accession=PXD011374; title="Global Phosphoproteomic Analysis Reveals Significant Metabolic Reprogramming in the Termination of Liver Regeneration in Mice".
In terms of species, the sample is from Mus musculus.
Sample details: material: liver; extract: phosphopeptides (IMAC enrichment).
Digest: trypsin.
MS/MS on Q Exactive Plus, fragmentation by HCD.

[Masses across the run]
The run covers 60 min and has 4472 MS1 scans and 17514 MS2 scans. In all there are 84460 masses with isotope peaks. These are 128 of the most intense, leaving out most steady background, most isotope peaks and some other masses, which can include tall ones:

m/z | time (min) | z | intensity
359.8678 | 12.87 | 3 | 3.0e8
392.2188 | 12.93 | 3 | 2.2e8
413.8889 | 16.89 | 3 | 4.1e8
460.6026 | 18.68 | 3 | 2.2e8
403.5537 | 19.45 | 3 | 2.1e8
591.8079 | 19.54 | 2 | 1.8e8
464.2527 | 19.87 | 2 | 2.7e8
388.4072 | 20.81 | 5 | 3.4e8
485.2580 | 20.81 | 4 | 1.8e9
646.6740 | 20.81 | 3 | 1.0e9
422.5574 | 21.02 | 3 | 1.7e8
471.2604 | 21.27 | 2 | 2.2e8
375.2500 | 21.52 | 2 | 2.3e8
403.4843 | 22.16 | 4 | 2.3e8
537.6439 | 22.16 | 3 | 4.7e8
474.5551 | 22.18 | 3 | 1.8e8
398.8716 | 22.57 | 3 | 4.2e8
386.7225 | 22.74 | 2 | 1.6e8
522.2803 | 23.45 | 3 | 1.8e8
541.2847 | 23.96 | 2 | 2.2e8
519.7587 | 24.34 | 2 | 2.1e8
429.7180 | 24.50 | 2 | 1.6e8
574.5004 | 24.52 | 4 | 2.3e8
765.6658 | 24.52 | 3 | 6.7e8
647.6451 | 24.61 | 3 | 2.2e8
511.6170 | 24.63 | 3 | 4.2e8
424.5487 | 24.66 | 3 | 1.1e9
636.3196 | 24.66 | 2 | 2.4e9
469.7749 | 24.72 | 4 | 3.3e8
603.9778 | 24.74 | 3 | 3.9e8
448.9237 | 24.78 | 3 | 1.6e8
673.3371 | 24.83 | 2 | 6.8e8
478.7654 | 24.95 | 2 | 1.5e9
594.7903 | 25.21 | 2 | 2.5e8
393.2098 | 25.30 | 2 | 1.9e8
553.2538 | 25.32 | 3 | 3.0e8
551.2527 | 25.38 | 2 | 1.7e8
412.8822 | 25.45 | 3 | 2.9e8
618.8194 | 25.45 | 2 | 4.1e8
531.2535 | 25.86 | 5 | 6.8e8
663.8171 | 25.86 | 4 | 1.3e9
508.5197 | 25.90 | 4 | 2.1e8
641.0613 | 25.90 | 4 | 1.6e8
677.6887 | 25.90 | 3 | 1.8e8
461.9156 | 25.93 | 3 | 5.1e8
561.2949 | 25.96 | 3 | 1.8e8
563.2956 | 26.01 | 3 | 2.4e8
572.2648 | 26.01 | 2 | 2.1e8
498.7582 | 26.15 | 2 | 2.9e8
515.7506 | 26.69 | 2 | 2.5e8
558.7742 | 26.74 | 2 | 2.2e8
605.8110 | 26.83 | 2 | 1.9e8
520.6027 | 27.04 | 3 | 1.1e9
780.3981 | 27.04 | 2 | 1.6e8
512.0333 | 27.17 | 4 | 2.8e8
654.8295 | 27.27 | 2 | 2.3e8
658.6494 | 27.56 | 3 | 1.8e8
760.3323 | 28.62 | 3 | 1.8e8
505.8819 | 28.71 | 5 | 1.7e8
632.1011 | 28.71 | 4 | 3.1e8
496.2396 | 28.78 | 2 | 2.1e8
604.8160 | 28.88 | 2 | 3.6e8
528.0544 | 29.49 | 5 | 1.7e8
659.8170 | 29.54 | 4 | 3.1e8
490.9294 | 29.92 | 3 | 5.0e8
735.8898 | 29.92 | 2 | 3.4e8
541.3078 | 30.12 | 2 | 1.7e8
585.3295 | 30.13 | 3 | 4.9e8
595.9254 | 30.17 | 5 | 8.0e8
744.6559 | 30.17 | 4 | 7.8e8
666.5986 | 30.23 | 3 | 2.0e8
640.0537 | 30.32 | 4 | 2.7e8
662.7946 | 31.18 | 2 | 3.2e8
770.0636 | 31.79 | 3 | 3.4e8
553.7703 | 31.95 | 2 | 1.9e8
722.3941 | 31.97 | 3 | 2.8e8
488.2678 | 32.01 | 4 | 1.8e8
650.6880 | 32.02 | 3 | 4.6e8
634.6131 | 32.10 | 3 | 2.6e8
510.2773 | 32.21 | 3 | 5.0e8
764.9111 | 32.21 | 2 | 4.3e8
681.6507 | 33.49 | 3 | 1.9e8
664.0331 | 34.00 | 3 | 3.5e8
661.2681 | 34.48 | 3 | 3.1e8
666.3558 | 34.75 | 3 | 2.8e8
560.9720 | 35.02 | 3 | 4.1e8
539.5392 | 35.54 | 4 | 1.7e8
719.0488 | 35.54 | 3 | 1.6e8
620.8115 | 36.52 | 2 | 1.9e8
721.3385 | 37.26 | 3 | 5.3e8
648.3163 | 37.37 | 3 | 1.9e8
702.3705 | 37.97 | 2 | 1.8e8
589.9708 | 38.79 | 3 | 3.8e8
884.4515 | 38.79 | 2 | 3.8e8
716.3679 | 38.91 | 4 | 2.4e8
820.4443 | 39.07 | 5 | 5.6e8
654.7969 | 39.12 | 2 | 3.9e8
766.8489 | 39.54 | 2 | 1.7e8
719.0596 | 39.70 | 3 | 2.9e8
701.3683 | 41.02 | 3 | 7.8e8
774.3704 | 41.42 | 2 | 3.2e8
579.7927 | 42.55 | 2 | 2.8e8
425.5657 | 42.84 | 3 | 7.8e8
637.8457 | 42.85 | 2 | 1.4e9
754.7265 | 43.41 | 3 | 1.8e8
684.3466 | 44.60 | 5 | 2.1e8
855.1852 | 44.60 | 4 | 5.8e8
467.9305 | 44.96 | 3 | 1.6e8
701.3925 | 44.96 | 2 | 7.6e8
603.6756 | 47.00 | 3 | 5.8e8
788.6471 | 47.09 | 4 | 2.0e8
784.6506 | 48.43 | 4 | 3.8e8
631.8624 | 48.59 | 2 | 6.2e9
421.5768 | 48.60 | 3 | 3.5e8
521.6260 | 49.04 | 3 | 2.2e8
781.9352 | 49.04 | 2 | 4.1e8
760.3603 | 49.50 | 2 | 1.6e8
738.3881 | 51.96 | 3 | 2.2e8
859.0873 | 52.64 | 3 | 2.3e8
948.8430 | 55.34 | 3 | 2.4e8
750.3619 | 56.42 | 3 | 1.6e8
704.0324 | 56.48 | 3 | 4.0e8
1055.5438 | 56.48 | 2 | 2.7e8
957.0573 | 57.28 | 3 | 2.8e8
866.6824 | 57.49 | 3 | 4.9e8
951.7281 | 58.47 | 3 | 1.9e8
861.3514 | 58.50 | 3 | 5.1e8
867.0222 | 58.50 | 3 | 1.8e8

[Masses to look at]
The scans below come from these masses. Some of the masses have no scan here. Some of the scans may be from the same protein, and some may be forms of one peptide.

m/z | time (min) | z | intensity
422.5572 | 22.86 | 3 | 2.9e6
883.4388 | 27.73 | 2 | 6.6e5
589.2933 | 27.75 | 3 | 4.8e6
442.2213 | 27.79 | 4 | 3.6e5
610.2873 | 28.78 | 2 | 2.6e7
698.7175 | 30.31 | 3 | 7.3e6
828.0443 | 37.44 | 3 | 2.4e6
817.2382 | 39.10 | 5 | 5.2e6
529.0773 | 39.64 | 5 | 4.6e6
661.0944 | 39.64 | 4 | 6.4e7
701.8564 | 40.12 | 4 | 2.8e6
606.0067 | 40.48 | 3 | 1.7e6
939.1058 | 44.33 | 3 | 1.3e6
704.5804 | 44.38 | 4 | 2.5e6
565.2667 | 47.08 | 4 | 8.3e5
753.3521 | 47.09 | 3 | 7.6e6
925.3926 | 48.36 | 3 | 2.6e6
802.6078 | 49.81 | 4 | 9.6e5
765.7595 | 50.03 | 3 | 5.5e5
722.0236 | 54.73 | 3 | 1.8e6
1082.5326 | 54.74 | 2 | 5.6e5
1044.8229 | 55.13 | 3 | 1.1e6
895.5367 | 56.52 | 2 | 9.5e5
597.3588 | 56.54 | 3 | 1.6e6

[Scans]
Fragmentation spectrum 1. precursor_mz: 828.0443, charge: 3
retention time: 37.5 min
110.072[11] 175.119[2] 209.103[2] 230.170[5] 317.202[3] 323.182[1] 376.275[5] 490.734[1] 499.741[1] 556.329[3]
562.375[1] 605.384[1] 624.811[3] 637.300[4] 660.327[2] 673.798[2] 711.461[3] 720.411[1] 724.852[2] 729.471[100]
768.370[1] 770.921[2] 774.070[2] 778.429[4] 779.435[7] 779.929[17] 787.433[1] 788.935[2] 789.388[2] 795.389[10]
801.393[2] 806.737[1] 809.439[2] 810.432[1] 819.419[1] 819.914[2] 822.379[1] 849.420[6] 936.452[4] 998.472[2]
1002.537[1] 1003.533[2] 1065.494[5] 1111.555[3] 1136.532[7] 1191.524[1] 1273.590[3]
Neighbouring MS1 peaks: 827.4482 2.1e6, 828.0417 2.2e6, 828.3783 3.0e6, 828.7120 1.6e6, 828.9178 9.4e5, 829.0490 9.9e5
Top candidate: (tmt)-SPS(ph)ANENSLHAESPGFSQASR
Conf.: tentative
Alternative assignments: (tmt)-SPSANENS(ph)LHAESPGFSQASR (speculative); (tmt)-S(ph)PSANENSLHAESPGFSQASR (speculative)
Too few site-determining ions to place the modification firmly.
Protein: F-BAR and double SH3 domains protein 2 (Fchsd2, Q3USJ8)
Matched peaks for the first candidate: 175.119 = y1; 849.420 = y8; 936.452 = y9; 1065.494 = y10; 1136.532 = y11; 1273.590 = y12; 637.300 = y12^2; 317.202 = b1; 673.798 = b10^2; 998.472 = b8-98; 1111.555 = b9-98; 1191.524 = b9-18; 624.811 = b10-98^2; 660.327 = b11-98^2; 724.852 = b12-98^2; 768.370 = b13-98^2; 795.389 = precursor-98^3; 110.072 = immonium H; 230.170 = cleaved tag

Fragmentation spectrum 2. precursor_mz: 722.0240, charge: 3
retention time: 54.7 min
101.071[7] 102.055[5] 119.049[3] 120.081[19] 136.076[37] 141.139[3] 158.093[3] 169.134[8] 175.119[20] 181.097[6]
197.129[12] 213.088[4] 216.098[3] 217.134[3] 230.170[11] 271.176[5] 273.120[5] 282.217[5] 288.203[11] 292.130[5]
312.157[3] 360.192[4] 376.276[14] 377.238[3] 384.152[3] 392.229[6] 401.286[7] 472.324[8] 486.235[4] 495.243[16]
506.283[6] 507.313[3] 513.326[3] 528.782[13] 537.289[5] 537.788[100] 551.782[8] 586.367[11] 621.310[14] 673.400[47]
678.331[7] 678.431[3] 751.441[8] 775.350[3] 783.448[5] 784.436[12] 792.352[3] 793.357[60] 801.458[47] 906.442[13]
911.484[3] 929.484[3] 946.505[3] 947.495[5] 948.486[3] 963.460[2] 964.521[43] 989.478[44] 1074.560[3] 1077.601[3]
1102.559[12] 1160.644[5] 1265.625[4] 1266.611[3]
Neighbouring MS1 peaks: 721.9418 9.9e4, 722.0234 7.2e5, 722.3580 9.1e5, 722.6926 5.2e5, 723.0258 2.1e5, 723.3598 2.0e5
Top candidate: (tmt)-FEDGDLT(ph)LYQSNAILR
Conf.: firm
Protein: Glutathione S-transferase P 1 (Gstp1, P19157) (or a close relative)
Matched peaks: 175.119 = y1; 288.203 = y2; 401.286 = y3; 472.324 = y4; 586.367 = y5; 673.400 = y6; 801.458 = y7; 964.521 = y8; 1077.601 = y9; 377.238 = b1; 506.283 = b2; 621.310 = b3; 678.331 = b4; 793.357 = b5; 906.442 = b6; 158.093 = y1-17; 271.176 = y2-17; 783.448 = y7-18; 784.436 = y7-17; 392.229 = y7-18^2; 946.505 = y8-18; 947.495 = y8-17; 1160.644 = y10-98; 775.350 = b5-18; 989.478 = b7-98; 1102.559 = b8-98; 1265.625 = b9-98; 216.098 = QS internal; 273.120 = SNA internal; 292.130 = YQ internal; 101.071 = immonium Q; 102.055 = immonium E; 120.081 = immonium F; 136.076 = immonium Y; 230.170 = cleaved tag

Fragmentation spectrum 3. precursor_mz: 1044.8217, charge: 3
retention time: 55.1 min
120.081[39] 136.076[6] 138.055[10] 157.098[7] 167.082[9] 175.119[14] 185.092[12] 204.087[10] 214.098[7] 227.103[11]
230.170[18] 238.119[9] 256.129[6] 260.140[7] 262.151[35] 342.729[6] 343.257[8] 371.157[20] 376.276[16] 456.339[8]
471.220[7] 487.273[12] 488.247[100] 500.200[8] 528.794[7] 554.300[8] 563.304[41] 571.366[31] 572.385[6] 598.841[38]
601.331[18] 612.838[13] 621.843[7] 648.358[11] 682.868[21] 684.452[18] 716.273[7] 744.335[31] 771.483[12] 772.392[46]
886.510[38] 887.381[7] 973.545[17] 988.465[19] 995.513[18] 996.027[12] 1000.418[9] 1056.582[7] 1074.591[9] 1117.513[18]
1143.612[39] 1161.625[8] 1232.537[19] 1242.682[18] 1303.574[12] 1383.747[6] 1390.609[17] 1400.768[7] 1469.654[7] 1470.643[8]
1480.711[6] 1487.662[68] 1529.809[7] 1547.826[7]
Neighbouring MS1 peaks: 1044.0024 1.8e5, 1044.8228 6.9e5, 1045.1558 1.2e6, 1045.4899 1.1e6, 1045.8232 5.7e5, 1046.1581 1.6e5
Top candidate: (tmt)-LLDLSDSTS(ph)VASFPSADETDGNLPESR
Conf.: fair
Alternative assignments: (tmt)-LLDLSDSTSVAS(ph)FPSADETDGNLPESR (speculative); (tmt)-LLDLSDST(ph)SVASFPSADETDGNLPESR (speculative)
Too few site-determining ions to place the modification firmly.
Protein: Rho-associated protein kinase 1 (Rock1, P70335)
Matched peaks for the first candidate: 175.119 = y1; 262.151 = y2; 488.247 = y4; 601.331 = y5; 772.392 = y7; 988.465 = y9; 1117.513 = y10; 1232.537 = y11; 1303.574 = y12; 1390.609 = y13; 1487.662 = y14; 744.335 = y14^2; 343.257 = b1; 456.339 = b2; 571.366 = b3; 684.452 = b4; 771.483 = b5; 886.510 = b6; 973.545 = b7; 1074.591 = b8; 471.220 = y4-17; 1469.654 = y14-18; 1470.643 = y14-17; 1056.582 = b8-18; 1143.612 = b9-98; 1242.682 = b10-98; 1480.711 = b12-18; 1547.826 = b13-98; 157.098 = PS-28 internal; 167.082 = PS-18 internal; 185.092 = PS internal; 227.103 = PE internal; 238.119 = PSA-18 internal; 256.129 = PSA internal; 371.157 = PSAD internal; 500.200 = PSADE internal; 120.081 = immonium F; 230.170 = cleaved tag

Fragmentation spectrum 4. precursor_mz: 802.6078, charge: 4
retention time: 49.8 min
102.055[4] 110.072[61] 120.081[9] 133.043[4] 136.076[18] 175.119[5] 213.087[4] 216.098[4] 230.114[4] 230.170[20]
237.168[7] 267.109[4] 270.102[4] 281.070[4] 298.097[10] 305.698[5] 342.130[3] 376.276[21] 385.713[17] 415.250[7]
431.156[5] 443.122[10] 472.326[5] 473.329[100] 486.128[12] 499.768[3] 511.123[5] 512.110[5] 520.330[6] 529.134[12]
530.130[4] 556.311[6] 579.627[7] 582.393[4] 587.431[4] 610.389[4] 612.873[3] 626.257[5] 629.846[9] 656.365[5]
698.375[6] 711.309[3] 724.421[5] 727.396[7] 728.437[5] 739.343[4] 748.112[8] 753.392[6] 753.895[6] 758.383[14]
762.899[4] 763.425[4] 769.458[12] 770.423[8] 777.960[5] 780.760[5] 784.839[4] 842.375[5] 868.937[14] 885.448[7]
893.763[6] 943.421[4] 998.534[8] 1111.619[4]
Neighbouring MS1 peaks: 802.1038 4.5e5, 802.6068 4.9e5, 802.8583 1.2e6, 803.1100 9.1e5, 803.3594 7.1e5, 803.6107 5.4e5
Top candidate: not identified

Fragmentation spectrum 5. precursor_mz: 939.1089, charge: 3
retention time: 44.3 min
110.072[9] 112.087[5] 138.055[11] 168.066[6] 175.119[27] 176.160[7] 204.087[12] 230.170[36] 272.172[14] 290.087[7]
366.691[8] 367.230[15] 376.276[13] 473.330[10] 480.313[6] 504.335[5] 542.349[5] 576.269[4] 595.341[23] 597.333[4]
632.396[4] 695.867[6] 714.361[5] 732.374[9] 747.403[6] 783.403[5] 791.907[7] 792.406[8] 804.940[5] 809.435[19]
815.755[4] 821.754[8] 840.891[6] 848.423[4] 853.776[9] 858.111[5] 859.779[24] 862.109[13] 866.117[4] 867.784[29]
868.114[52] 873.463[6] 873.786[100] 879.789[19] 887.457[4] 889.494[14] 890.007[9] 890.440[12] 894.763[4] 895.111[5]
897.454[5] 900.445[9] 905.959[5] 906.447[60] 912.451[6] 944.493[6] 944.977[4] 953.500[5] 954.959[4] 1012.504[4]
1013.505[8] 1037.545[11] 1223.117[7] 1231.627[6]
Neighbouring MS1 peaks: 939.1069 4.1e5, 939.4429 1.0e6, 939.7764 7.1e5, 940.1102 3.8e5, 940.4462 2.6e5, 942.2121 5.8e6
Top candidate: (tmt)-HLDVDLDRQS(ph)LSS(ph)IDRNASER
Conf.: tentative
Alternative assignments: (tmt)-HLDVDLDRQS(ph)LS(ph)SIDRNASER (speculative); (tmt)-HLDVDLDRQSLS(ph)S(ph)IDRNASER (speculative)
Too few site-determining ions to place the modification firmly.
Protein: Brefeldin A-inhibited guanine nucleotide-exchange protein 2 (Arfgef2, A2A5R2)
Matched peaks for the first candidate: 175.119 = y1; 576.269 = y5; 732.374 = y6; 366.691 = y6^2; 367.230 = b1; 480.313 = b2; 595.341 = b3; 809.435 = b5; 1037.545 = b7; 597.333 = b8^2; 714.361 = y6-18; 840.891 = y14-98^2; 954.959 = y16-98^2; 695.867 = b10-98^2; 906.447 = precursor-98^3; 110.072 = immonium H; 112.087 = immonium R-17; 230.170 = cleaved tag

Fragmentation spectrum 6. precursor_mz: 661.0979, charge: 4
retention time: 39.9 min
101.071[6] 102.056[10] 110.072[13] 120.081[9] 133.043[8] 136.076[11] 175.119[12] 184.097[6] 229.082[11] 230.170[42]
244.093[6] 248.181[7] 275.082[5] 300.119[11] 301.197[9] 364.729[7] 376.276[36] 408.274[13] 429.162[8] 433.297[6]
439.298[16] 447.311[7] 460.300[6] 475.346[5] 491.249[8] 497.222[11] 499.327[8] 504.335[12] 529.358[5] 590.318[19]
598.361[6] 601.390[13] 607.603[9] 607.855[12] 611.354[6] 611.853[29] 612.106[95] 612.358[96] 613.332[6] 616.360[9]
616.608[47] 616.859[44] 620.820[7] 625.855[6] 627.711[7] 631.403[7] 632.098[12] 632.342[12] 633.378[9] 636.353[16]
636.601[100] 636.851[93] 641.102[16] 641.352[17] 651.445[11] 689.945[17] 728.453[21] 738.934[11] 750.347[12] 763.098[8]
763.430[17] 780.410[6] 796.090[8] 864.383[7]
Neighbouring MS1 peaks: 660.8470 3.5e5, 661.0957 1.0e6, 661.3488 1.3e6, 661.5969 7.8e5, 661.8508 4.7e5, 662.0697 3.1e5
Top candidate: (tmt)-C(cam)TVC(cam)NEATPIK(tmt)T(ph)PPTGK(tmt)
Conf.: good
Protein: Type 2 phosphatidylinositol 4,5-bisphosphate 4-phosphatase (Pip4p2, Q9CZX7)
Matched peaks: 376.276 = y1; 433.297 = y2; 631.403 = y4; 728.453 = y5; 364.729 = y5^2; 738.934 = y9^2; 491.249 = b2; 590.318 = b3; 750.347 = b4; 864.383 = b5; 689.945 = y9-98^2; 636.601 = precursor-98^4; 102.056 = immonium E; 133.043 = immonium C(cam); 230.170 = cleaved tag; 636.851 = precursor-98^4+i

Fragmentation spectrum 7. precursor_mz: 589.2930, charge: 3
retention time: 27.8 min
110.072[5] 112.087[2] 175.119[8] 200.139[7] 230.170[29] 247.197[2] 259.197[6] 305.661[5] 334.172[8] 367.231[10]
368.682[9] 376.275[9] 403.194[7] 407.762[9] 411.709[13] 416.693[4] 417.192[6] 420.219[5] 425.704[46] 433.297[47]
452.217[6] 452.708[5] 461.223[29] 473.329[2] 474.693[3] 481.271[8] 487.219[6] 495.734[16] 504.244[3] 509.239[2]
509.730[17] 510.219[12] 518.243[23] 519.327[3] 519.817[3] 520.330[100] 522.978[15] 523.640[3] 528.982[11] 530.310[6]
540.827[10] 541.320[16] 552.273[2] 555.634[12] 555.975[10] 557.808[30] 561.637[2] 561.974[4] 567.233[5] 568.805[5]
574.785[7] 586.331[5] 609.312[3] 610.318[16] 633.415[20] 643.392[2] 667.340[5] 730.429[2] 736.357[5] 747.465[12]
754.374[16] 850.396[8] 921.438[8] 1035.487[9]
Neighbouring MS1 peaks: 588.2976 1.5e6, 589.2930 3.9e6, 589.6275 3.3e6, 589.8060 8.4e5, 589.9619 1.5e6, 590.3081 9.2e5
Top candidate: (tmt)-HNEGS(ph)NANISGK(tmt)
Conf.: firm
Protein: Protein FAM83F (Fam83f, Q3UKU4)
Matched peaks: 376.275 = y1; 433.297 = y2; 520.330 = y3; 633.415 = y4; 747.465 = y5; 367.231 = b1; 481.271 = b2; 610.318 = b3; 305.661 = b3^2; 667.340 = b4; 334.172 = b4^2; 474.693 = b6^2; 510.219 = b7^2; 567.233 = b8^2; 730.429 = y5-17; 736.357 = b5-98; 368.682 = b5-98^2; 850.396 = b6-98; 425.704 = b6-98^2; 921.438 = b7-98; 461.223 = b7-98^2; 1035.487 = b8-98; 518.243 = b8-98^2; 574.785 = b9-98^2; 110.072 = immonium H; 230.170 = cleaved tag

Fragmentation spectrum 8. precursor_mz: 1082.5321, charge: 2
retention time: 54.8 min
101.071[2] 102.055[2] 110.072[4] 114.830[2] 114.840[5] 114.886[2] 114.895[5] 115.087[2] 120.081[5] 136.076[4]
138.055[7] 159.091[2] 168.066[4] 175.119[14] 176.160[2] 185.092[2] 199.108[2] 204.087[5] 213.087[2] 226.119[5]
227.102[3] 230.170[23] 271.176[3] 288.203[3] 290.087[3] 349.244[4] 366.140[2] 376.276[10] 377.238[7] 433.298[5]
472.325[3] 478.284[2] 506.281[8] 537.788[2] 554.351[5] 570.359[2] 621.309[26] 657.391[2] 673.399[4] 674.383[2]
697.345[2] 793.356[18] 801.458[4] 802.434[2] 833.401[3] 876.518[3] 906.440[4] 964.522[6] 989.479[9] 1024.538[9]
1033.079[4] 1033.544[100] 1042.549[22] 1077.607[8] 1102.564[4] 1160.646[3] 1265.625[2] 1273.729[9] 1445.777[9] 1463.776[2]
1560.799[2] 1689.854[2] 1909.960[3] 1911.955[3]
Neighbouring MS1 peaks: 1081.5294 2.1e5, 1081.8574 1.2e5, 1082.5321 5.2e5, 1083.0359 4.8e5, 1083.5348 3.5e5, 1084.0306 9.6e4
Same neutral mass as scan 2, at another charge and at about the same time. Recurring here: scan 2's b6, y1, y2, y4, y6, y7, y8 and y9.
Top candidate: (tmt)-FEDGDLT(ph)LYQSNAILR
Conf.: firm
Protein: Glutathione S-transferase P 1 (Gstp1, P19157) (or a close relative)
Matched peaks: 175.119 = y1; 288.203 = y2; 472.325 = y4; 673.399 = y6; 801.458 = y7; 964.522 = y8; 1077.607 = y9; 377.238 = b1; 506.281 = b2; 621.309 = b3; 793.356 = b5; 906.440 = b6; 271.176 = y2-17; 1160.646 = y10-98; 1273.729 = y11-98; 1445.777 = y13-98; 1560.799 = y14-98; 1689.854 = y15-98; 989.479 = b7-98; 1102.564 = b8-98; 1265.625 = b9-98; 349.244 = a1; 478.284 = a2; 1033.544 = precursor-98^2; 101.071 = immonium Q; 102.055 = immonium E; 120.081 = immonium F; 136.076 = immonium Y; 230.170 = cleaved tag

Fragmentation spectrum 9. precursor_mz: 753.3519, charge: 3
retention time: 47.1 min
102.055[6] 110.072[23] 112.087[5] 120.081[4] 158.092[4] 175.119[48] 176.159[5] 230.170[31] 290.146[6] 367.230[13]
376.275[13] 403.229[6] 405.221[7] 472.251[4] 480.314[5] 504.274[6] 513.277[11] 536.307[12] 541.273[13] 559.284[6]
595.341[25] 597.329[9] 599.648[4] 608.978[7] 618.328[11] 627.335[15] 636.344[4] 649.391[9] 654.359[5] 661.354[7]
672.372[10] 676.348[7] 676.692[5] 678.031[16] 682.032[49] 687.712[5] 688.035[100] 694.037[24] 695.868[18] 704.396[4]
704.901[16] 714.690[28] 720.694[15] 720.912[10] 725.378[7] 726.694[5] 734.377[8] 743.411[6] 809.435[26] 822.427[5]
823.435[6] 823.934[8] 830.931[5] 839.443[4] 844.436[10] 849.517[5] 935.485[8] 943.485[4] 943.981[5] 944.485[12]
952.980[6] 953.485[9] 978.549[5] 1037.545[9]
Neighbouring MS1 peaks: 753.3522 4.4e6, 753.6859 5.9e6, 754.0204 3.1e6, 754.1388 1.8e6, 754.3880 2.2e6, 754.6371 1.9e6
Top candidate: (tmt)-HLDVDLDRQS(ph)LSS(ph)IDR
Conf.: good
Alternative assignments: (tmt)-HLDVDLDRQS(ph)LS(ph)SIDR (speculative)
Too few site-determining ions to place the modification firmly.
Protein: Brefeldin A-inhibited guanine nucleotide-exchange protein 2 (Arfgef2, A2A5R2)
Matched peaks for the first candidate: 175.119 = y1; 290.146 = y2; 403.229 = y3; 367.230 = b1; 480.314 = b2; 595.341 = b3; 809.435 = b5; 405.221 = b5^2; 1037.545 = b7; 597.329 = b8^2; 661.354 = b9^2; 158.092 = y1-17; 472.251 = y4-98; 559.284 = y5-98; 672.372 = y6-98; 695.868 = b10-98^2; 720.694 = precursor-98^3; 513.277 = LDRQ internal; 110.072 = immonium H; 112.087 = immonium R-17; 230.170 = cleaved tag

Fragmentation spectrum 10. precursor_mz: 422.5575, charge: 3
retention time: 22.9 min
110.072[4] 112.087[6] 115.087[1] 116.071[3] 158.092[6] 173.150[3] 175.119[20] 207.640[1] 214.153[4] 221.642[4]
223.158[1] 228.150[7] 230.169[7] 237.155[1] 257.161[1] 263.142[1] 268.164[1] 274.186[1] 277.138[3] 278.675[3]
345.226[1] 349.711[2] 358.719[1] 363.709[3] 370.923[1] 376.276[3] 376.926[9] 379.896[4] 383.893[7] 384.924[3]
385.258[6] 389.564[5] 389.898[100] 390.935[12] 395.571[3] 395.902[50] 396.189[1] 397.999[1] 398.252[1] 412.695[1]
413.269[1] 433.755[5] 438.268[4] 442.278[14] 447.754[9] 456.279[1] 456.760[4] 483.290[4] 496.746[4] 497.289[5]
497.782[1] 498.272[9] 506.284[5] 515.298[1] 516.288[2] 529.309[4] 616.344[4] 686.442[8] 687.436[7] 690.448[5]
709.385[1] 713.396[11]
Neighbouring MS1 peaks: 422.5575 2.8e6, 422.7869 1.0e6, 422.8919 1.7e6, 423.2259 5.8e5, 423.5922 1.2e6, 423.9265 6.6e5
Top candidate: (tmt)-S(ph)RPSSPAVR
Conf.: firm
Protein: Zinc finger Ran-binding domain-containing protein 2 (Zranb2, Q9R020)
Matched peaks: 175.119 = y1; 274.186 = y2; 345.226 = y3; 442.278 = y4; 221.642 = y4^2; 529.309 = y5; 616.344 = y6; 713.396 = y7; 277.138 = b2^2; 412.695 = b5^2; 496.746 = b7^2; 158.092 = y1-17; 257.161 = y2-17; 228.150 = b2-98^2; 363.709 = b5-98^2; 447.754 = b7-98^2; 497.289 = b8-98^2; 389.898 = precursor-98^3; 268.164 = PAV internal; 112.087 = immonium R-17; 230.169 = cleaved tag

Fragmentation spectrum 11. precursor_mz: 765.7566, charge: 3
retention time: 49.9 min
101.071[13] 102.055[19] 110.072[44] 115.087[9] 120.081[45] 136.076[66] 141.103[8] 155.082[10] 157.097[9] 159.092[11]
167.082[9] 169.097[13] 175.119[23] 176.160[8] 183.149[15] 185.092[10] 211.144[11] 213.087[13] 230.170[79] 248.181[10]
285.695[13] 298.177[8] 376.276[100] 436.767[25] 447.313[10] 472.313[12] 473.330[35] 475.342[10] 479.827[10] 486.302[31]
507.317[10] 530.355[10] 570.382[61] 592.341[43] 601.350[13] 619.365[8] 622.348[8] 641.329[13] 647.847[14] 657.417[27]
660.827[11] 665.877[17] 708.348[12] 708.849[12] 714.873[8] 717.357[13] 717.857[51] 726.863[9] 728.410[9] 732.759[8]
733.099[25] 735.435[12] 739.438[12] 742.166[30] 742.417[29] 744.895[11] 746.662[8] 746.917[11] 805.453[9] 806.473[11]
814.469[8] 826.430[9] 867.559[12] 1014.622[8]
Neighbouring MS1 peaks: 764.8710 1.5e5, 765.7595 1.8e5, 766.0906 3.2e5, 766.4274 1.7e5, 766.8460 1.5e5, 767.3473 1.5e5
Top candidate: (tmt)-SK(tmt)ES(ph)VPDFPLSPPK(tmt)
Conf.: good
Alternative assignments: (tmt)-S(ph)K(tmt)ESVPDFPLSPPK(tmt) (speculative)
Too few site-determining ions to place the modification firmly.
Protein: Stathmin (Stmn1, P54227)
Matched peaks for the first candidate: 376.276 = y1; 473.330 = y2; 570.382 = y3; 285.695 = y3^2; 657.417 = y4; 867.559 = y6; 1014.622 = y7; 641.329 = b7^2; 436.767 = b4-98^2; 486.302 = b5-98^2; 592.341 = b7-98^2; 665.877 = b8-98^2; 814.469 = b11-98^2; 733.099 = precursor-98^3; 298.177 = PLS internal; 102.055 = immonium E; 120.081 = immonium F; 230.170 = cleaved tag

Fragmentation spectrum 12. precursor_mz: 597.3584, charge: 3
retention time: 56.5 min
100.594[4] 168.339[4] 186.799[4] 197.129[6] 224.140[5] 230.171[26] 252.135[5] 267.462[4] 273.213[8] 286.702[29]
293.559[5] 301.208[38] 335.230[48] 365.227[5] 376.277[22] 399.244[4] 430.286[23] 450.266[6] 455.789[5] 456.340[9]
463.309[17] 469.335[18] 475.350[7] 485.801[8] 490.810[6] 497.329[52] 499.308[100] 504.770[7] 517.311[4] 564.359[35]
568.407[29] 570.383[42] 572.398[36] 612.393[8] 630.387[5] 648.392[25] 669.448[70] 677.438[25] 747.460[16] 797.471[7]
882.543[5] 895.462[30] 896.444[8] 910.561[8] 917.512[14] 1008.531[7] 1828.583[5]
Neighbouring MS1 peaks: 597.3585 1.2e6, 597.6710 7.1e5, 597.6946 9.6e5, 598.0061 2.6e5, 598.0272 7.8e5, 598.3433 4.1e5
Top candidate: (tmt)-VTS(ph)LANLIPPVK(tmt)
Conf.: firm
Protein: Rho guanine nucleotide exchange factor 3 (Arhgef3, Q91X46)
Matched peaks: 376.277 = y1; 475.350 = y2; 572.398 = y3; 286.702 = y3^2; 669.448 = y4; 335.230 = y4^2; 430.286 = b2; 895.462 = b6; 1008.531 = b7; 499.308 = b3-98; 612.393 = b4-98; 797.471 = b6-98; 910.561 = b7-98; 197.129 = PV internal; 230.171 = cleaved tag

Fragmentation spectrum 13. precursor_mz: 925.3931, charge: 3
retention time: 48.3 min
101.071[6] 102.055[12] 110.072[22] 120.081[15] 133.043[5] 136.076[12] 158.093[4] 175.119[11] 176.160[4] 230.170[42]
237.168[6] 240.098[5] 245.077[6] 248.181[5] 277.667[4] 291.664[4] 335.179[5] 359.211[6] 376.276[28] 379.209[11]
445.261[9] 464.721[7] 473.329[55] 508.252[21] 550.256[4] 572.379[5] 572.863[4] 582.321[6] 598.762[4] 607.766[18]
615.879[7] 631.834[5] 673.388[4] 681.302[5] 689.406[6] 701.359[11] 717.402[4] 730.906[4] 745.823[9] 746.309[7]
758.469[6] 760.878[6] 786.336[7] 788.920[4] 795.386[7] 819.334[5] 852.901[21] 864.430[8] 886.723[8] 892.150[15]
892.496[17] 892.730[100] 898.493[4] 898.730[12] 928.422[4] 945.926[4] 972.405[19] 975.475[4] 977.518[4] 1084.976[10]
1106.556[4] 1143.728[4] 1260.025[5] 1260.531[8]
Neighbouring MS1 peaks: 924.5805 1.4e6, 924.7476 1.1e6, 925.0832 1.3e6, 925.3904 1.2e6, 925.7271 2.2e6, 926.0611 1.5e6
Top candidate: (tmt)-ENVEYIEREES(ph)DGEYDEFGR
Conf.: firm
Protein: Zinc finger Ran-binding domain-containing protein 2 (Zranb2, Q9R020)
Matched peaks: 175.119 = y1; 379.209 = y3; 508.252 = y4; 786.336 = y6; 972.405 = y8; 359.211 = b1; 701.359 = b4; 864.430 = b5; 977.518 = b6; 1106.556 = b7; 631.834 = b8^2; 760.878 = b10^2; 158.093 = y1-17; 795.386 = b11-98^2; 852.901 = b12-98^2; 945.926 = b14-98^2; 1084.976 = b16-98^2; 445.261 = a2; 892.730 = precursor-98^3; 245.077 = DE internal; 102.055 = immonium E; 120.081 = immonium F; 136.076 = immonium Y; 230.170 = cleaved tag

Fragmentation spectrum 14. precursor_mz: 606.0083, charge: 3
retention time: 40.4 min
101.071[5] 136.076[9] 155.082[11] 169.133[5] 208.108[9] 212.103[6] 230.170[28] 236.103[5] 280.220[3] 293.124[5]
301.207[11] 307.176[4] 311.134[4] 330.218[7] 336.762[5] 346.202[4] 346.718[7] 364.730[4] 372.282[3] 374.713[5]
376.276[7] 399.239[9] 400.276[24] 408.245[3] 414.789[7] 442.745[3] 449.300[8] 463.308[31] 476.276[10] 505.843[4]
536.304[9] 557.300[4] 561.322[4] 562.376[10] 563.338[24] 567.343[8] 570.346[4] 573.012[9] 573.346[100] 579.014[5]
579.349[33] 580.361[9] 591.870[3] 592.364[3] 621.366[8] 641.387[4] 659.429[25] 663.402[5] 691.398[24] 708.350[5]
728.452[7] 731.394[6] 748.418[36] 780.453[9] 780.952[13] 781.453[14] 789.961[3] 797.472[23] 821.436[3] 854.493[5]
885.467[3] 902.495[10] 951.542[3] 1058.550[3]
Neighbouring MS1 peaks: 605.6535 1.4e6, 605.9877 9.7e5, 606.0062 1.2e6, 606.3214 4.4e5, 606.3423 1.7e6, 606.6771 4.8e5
Top candidate: (tmt)-K(tmt)IQS(ph)LGDC(cam)K(tmt)
Conf.: firm
Protein: Alanine--tRNA ligase, cytoplasmic (Aars1, Q8BGQ7)
Matched peaks: 376.276 = y1; 536.304 = y2; 708.350 = y4; 821.436 = y5; 414.789 = b3^2; 449.300 = b4-98^2; 505.843 = b5-98^2; 591.870 = b7-98^2; 573.346 = precursor-98^3; 101.071 = immonium Q; 230.170 = cleaved tag

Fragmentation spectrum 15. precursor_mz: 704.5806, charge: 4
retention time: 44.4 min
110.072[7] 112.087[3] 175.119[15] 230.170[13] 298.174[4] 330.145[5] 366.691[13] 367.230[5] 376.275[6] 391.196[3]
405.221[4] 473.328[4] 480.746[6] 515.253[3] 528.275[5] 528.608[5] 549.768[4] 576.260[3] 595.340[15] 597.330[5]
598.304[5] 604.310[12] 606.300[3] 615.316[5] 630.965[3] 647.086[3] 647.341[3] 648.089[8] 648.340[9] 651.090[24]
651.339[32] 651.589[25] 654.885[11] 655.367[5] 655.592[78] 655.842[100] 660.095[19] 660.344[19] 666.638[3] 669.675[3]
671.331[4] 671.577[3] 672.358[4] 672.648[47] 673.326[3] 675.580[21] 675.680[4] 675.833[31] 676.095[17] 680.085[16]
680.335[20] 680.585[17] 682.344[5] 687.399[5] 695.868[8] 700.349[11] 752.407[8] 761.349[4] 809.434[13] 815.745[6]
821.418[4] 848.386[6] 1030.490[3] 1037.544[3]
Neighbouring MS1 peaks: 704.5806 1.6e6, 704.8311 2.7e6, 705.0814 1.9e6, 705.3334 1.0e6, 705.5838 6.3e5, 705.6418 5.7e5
Relative to scan 9, this peptide measures about 557.26 Da heavier. Recurring here: scan 9's b1, b3, b5, b5^2, b7, b8^2 and y1.
Top candidate: (tmt)-HLDVDLDRQS(ph)LS(ph)SIDRNASER
Conf.: fair
Alternative assignments: (tmt)-HLDVDLDRQS(ph)LSS(ph)IDRNASER (speculative)
Too few site-determining ions to place the modification firmly.
Protein: Brefeldin A-inhibited guanine nucleotide-exchange protein 2 (Arfgef2, A2A5R2)
Matched peaks for the first candidate: 175.119 = y1; 391.196 = y3; 366.691 = y6^2; 480.746 = y8^2; 367.230 = b1; 595.340 = b3; 298.174 = b3^2; 809.434 = b5; 405.221 = b5^2; 1037.544 = b7; 597.330 = b8^2; 1030.490 = y9-17; 515.253 = y9-18^2; 615.316 = y11-98^2; 695.868 = b10-98^2; 752.407 = b11-98^2; 680.085 = precursor-98^4; 110.072 = immonium H; 112.087 = immonium R-17; 230.170 = cleaved tag; 680.335 = precursor-98^4+i; 680.585 = precursor-98^4+2i

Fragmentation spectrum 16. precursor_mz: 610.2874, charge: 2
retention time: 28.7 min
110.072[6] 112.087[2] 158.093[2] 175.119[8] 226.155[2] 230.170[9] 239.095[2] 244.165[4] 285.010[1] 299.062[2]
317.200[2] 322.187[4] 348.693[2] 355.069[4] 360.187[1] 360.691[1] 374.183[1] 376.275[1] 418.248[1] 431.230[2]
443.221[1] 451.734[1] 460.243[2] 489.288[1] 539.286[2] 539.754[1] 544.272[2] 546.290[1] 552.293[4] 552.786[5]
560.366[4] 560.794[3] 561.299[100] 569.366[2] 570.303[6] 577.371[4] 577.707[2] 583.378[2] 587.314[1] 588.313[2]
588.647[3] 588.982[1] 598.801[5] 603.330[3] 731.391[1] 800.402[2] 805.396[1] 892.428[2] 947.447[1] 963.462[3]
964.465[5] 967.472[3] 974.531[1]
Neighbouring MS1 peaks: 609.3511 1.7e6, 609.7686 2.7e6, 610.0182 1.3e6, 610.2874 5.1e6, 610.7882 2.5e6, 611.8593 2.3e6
Top candidate: (tmt)-STANQS(ph)FR
Conf.: firm
Protein: Rho-associated protein kinase 1 (Rock1, P70335)
Matched peaks: 175.119 = y1; 322.187 = y2; 317.200 = b1; 418.248 = b2; 489.288 = b3; 603.330 = b4; 731.391 = b5; 158.093 = y1-17; 805.396 = y7-98; 800.402 = b6-98; 561.299 = precursor-98^2; 112.087 = immonium R-17; 230.170 = cleaved tag

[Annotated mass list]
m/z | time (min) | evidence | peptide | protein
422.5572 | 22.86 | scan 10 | (tmt)-S(ph)RPSSPAVR | Zranb2
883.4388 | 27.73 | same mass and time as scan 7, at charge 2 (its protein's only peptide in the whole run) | (tmt)-HNEGS(ph)NANISGK(tmt) | Fam83f (rests on one peptide)
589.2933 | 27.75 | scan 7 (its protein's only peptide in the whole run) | (tmt)-HNEGS(ph)NANISGK(tmt) | Fam83f (rests on one peptide)
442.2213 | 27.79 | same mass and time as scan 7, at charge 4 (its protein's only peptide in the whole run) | (tmt)-HNEGS(ph)NANISGK(tmt) | Fam83f (rests on one peptide)
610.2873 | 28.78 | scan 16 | (tmt)-STANQS(ph)FR | Rock1
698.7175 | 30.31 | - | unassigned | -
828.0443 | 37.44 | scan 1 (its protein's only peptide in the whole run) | (tmt)-SPS(ph)ANENSLHAESPGFSQASR (site uncertain) | Fchsd2 (rests on one peptide)
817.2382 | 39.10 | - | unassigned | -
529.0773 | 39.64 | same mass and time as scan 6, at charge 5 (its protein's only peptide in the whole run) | (tmt)-C(cam)TVC(cam)NEATPIK(tmt)T(ph)PPTGK(tmt) | Pip4p2 (rests on one peptide)
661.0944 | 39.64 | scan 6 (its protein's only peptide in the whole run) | (tmt)-C(cam)TVC(cam)NEATPIK(tmt)T(ph)PPTGK(tmt) | Pip4p2 (rests on one peptide)
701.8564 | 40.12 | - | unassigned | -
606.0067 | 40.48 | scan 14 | (tmt)-K(tmt)IQS(ph)LGDC(cam)K(tmt) | Aars1
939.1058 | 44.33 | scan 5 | (tmt)-HLDVDLDRQS(ph)LSS(ph)IDRNASER (site uncertain) | Arfgef2
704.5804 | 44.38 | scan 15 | (tmt)-HLDVDLDRQS(ph)LS(ph)SIDRNASER (site uncertain) | Arfgef2
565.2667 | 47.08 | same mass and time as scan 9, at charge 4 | (tmt)-HLDVDLDRQS(ph)LSS(ph)IDR (site uncertain) | Arfgef2
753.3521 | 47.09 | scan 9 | (tmt)-HLDVDLDRQS(ph)LSS(ph)IDR (site uncertain) | Arfgef2
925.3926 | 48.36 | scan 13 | (tmt)-ENVEYIEREES(ph)DGEYDEFGR | Zranb2
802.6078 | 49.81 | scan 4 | unassigned | -
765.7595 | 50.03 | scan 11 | (tmt)-SK(tmt)ES(ph)VPDFPLSPPK(tmt) (site uncertain) | Stmn1
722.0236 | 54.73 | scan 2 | (tmt)-FEDGDLT(ph)LYQSNAILR | Gstp1 (or a close relative)
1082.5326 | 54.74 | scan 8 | (tmt)-FEDGDLT(ph)LYQSNAILR | Gstp1 (or a close relative)
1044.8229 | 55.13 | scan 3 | (tmt)-LLDLSDSTS(ph)VASFPSADETDGNLPESR (site uncertain) | Rock1
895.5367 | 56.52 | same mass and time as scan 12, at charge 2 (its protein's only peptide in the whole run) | (tmt)-VTS(ph)LANLIPPVK(tmt) | Arhgef3 (rests on one peptide)
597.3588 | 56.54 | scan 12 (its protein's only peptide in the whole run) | (tmt)-VTS(ph)LANLIPPVK(tmt) | Arhgef3 (rests on one peptide)

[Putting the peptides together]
- Scans 3 and 16: 2 peptides of Rho-associated protein kinase 1 (Rock1, P70335). These scans cover residues 1094-1120 and 1336-1343 of its 1354 residues.
- Scans 5, 9 and 15: 2 peptides of Brefeldin A-inhibited guanine nucleotide-exchange protein 2 (Arfgef2, A2A5R2). These scans cover residues 1509-1529 of its 1792 residues.
- Scans 10 and 13: 2 peptides of Zinc finger Ran-binding domain-containing protein 2 (Zranb2, Q9R020). These scans cover residues 110-129 and 290-298 of its 330 residues.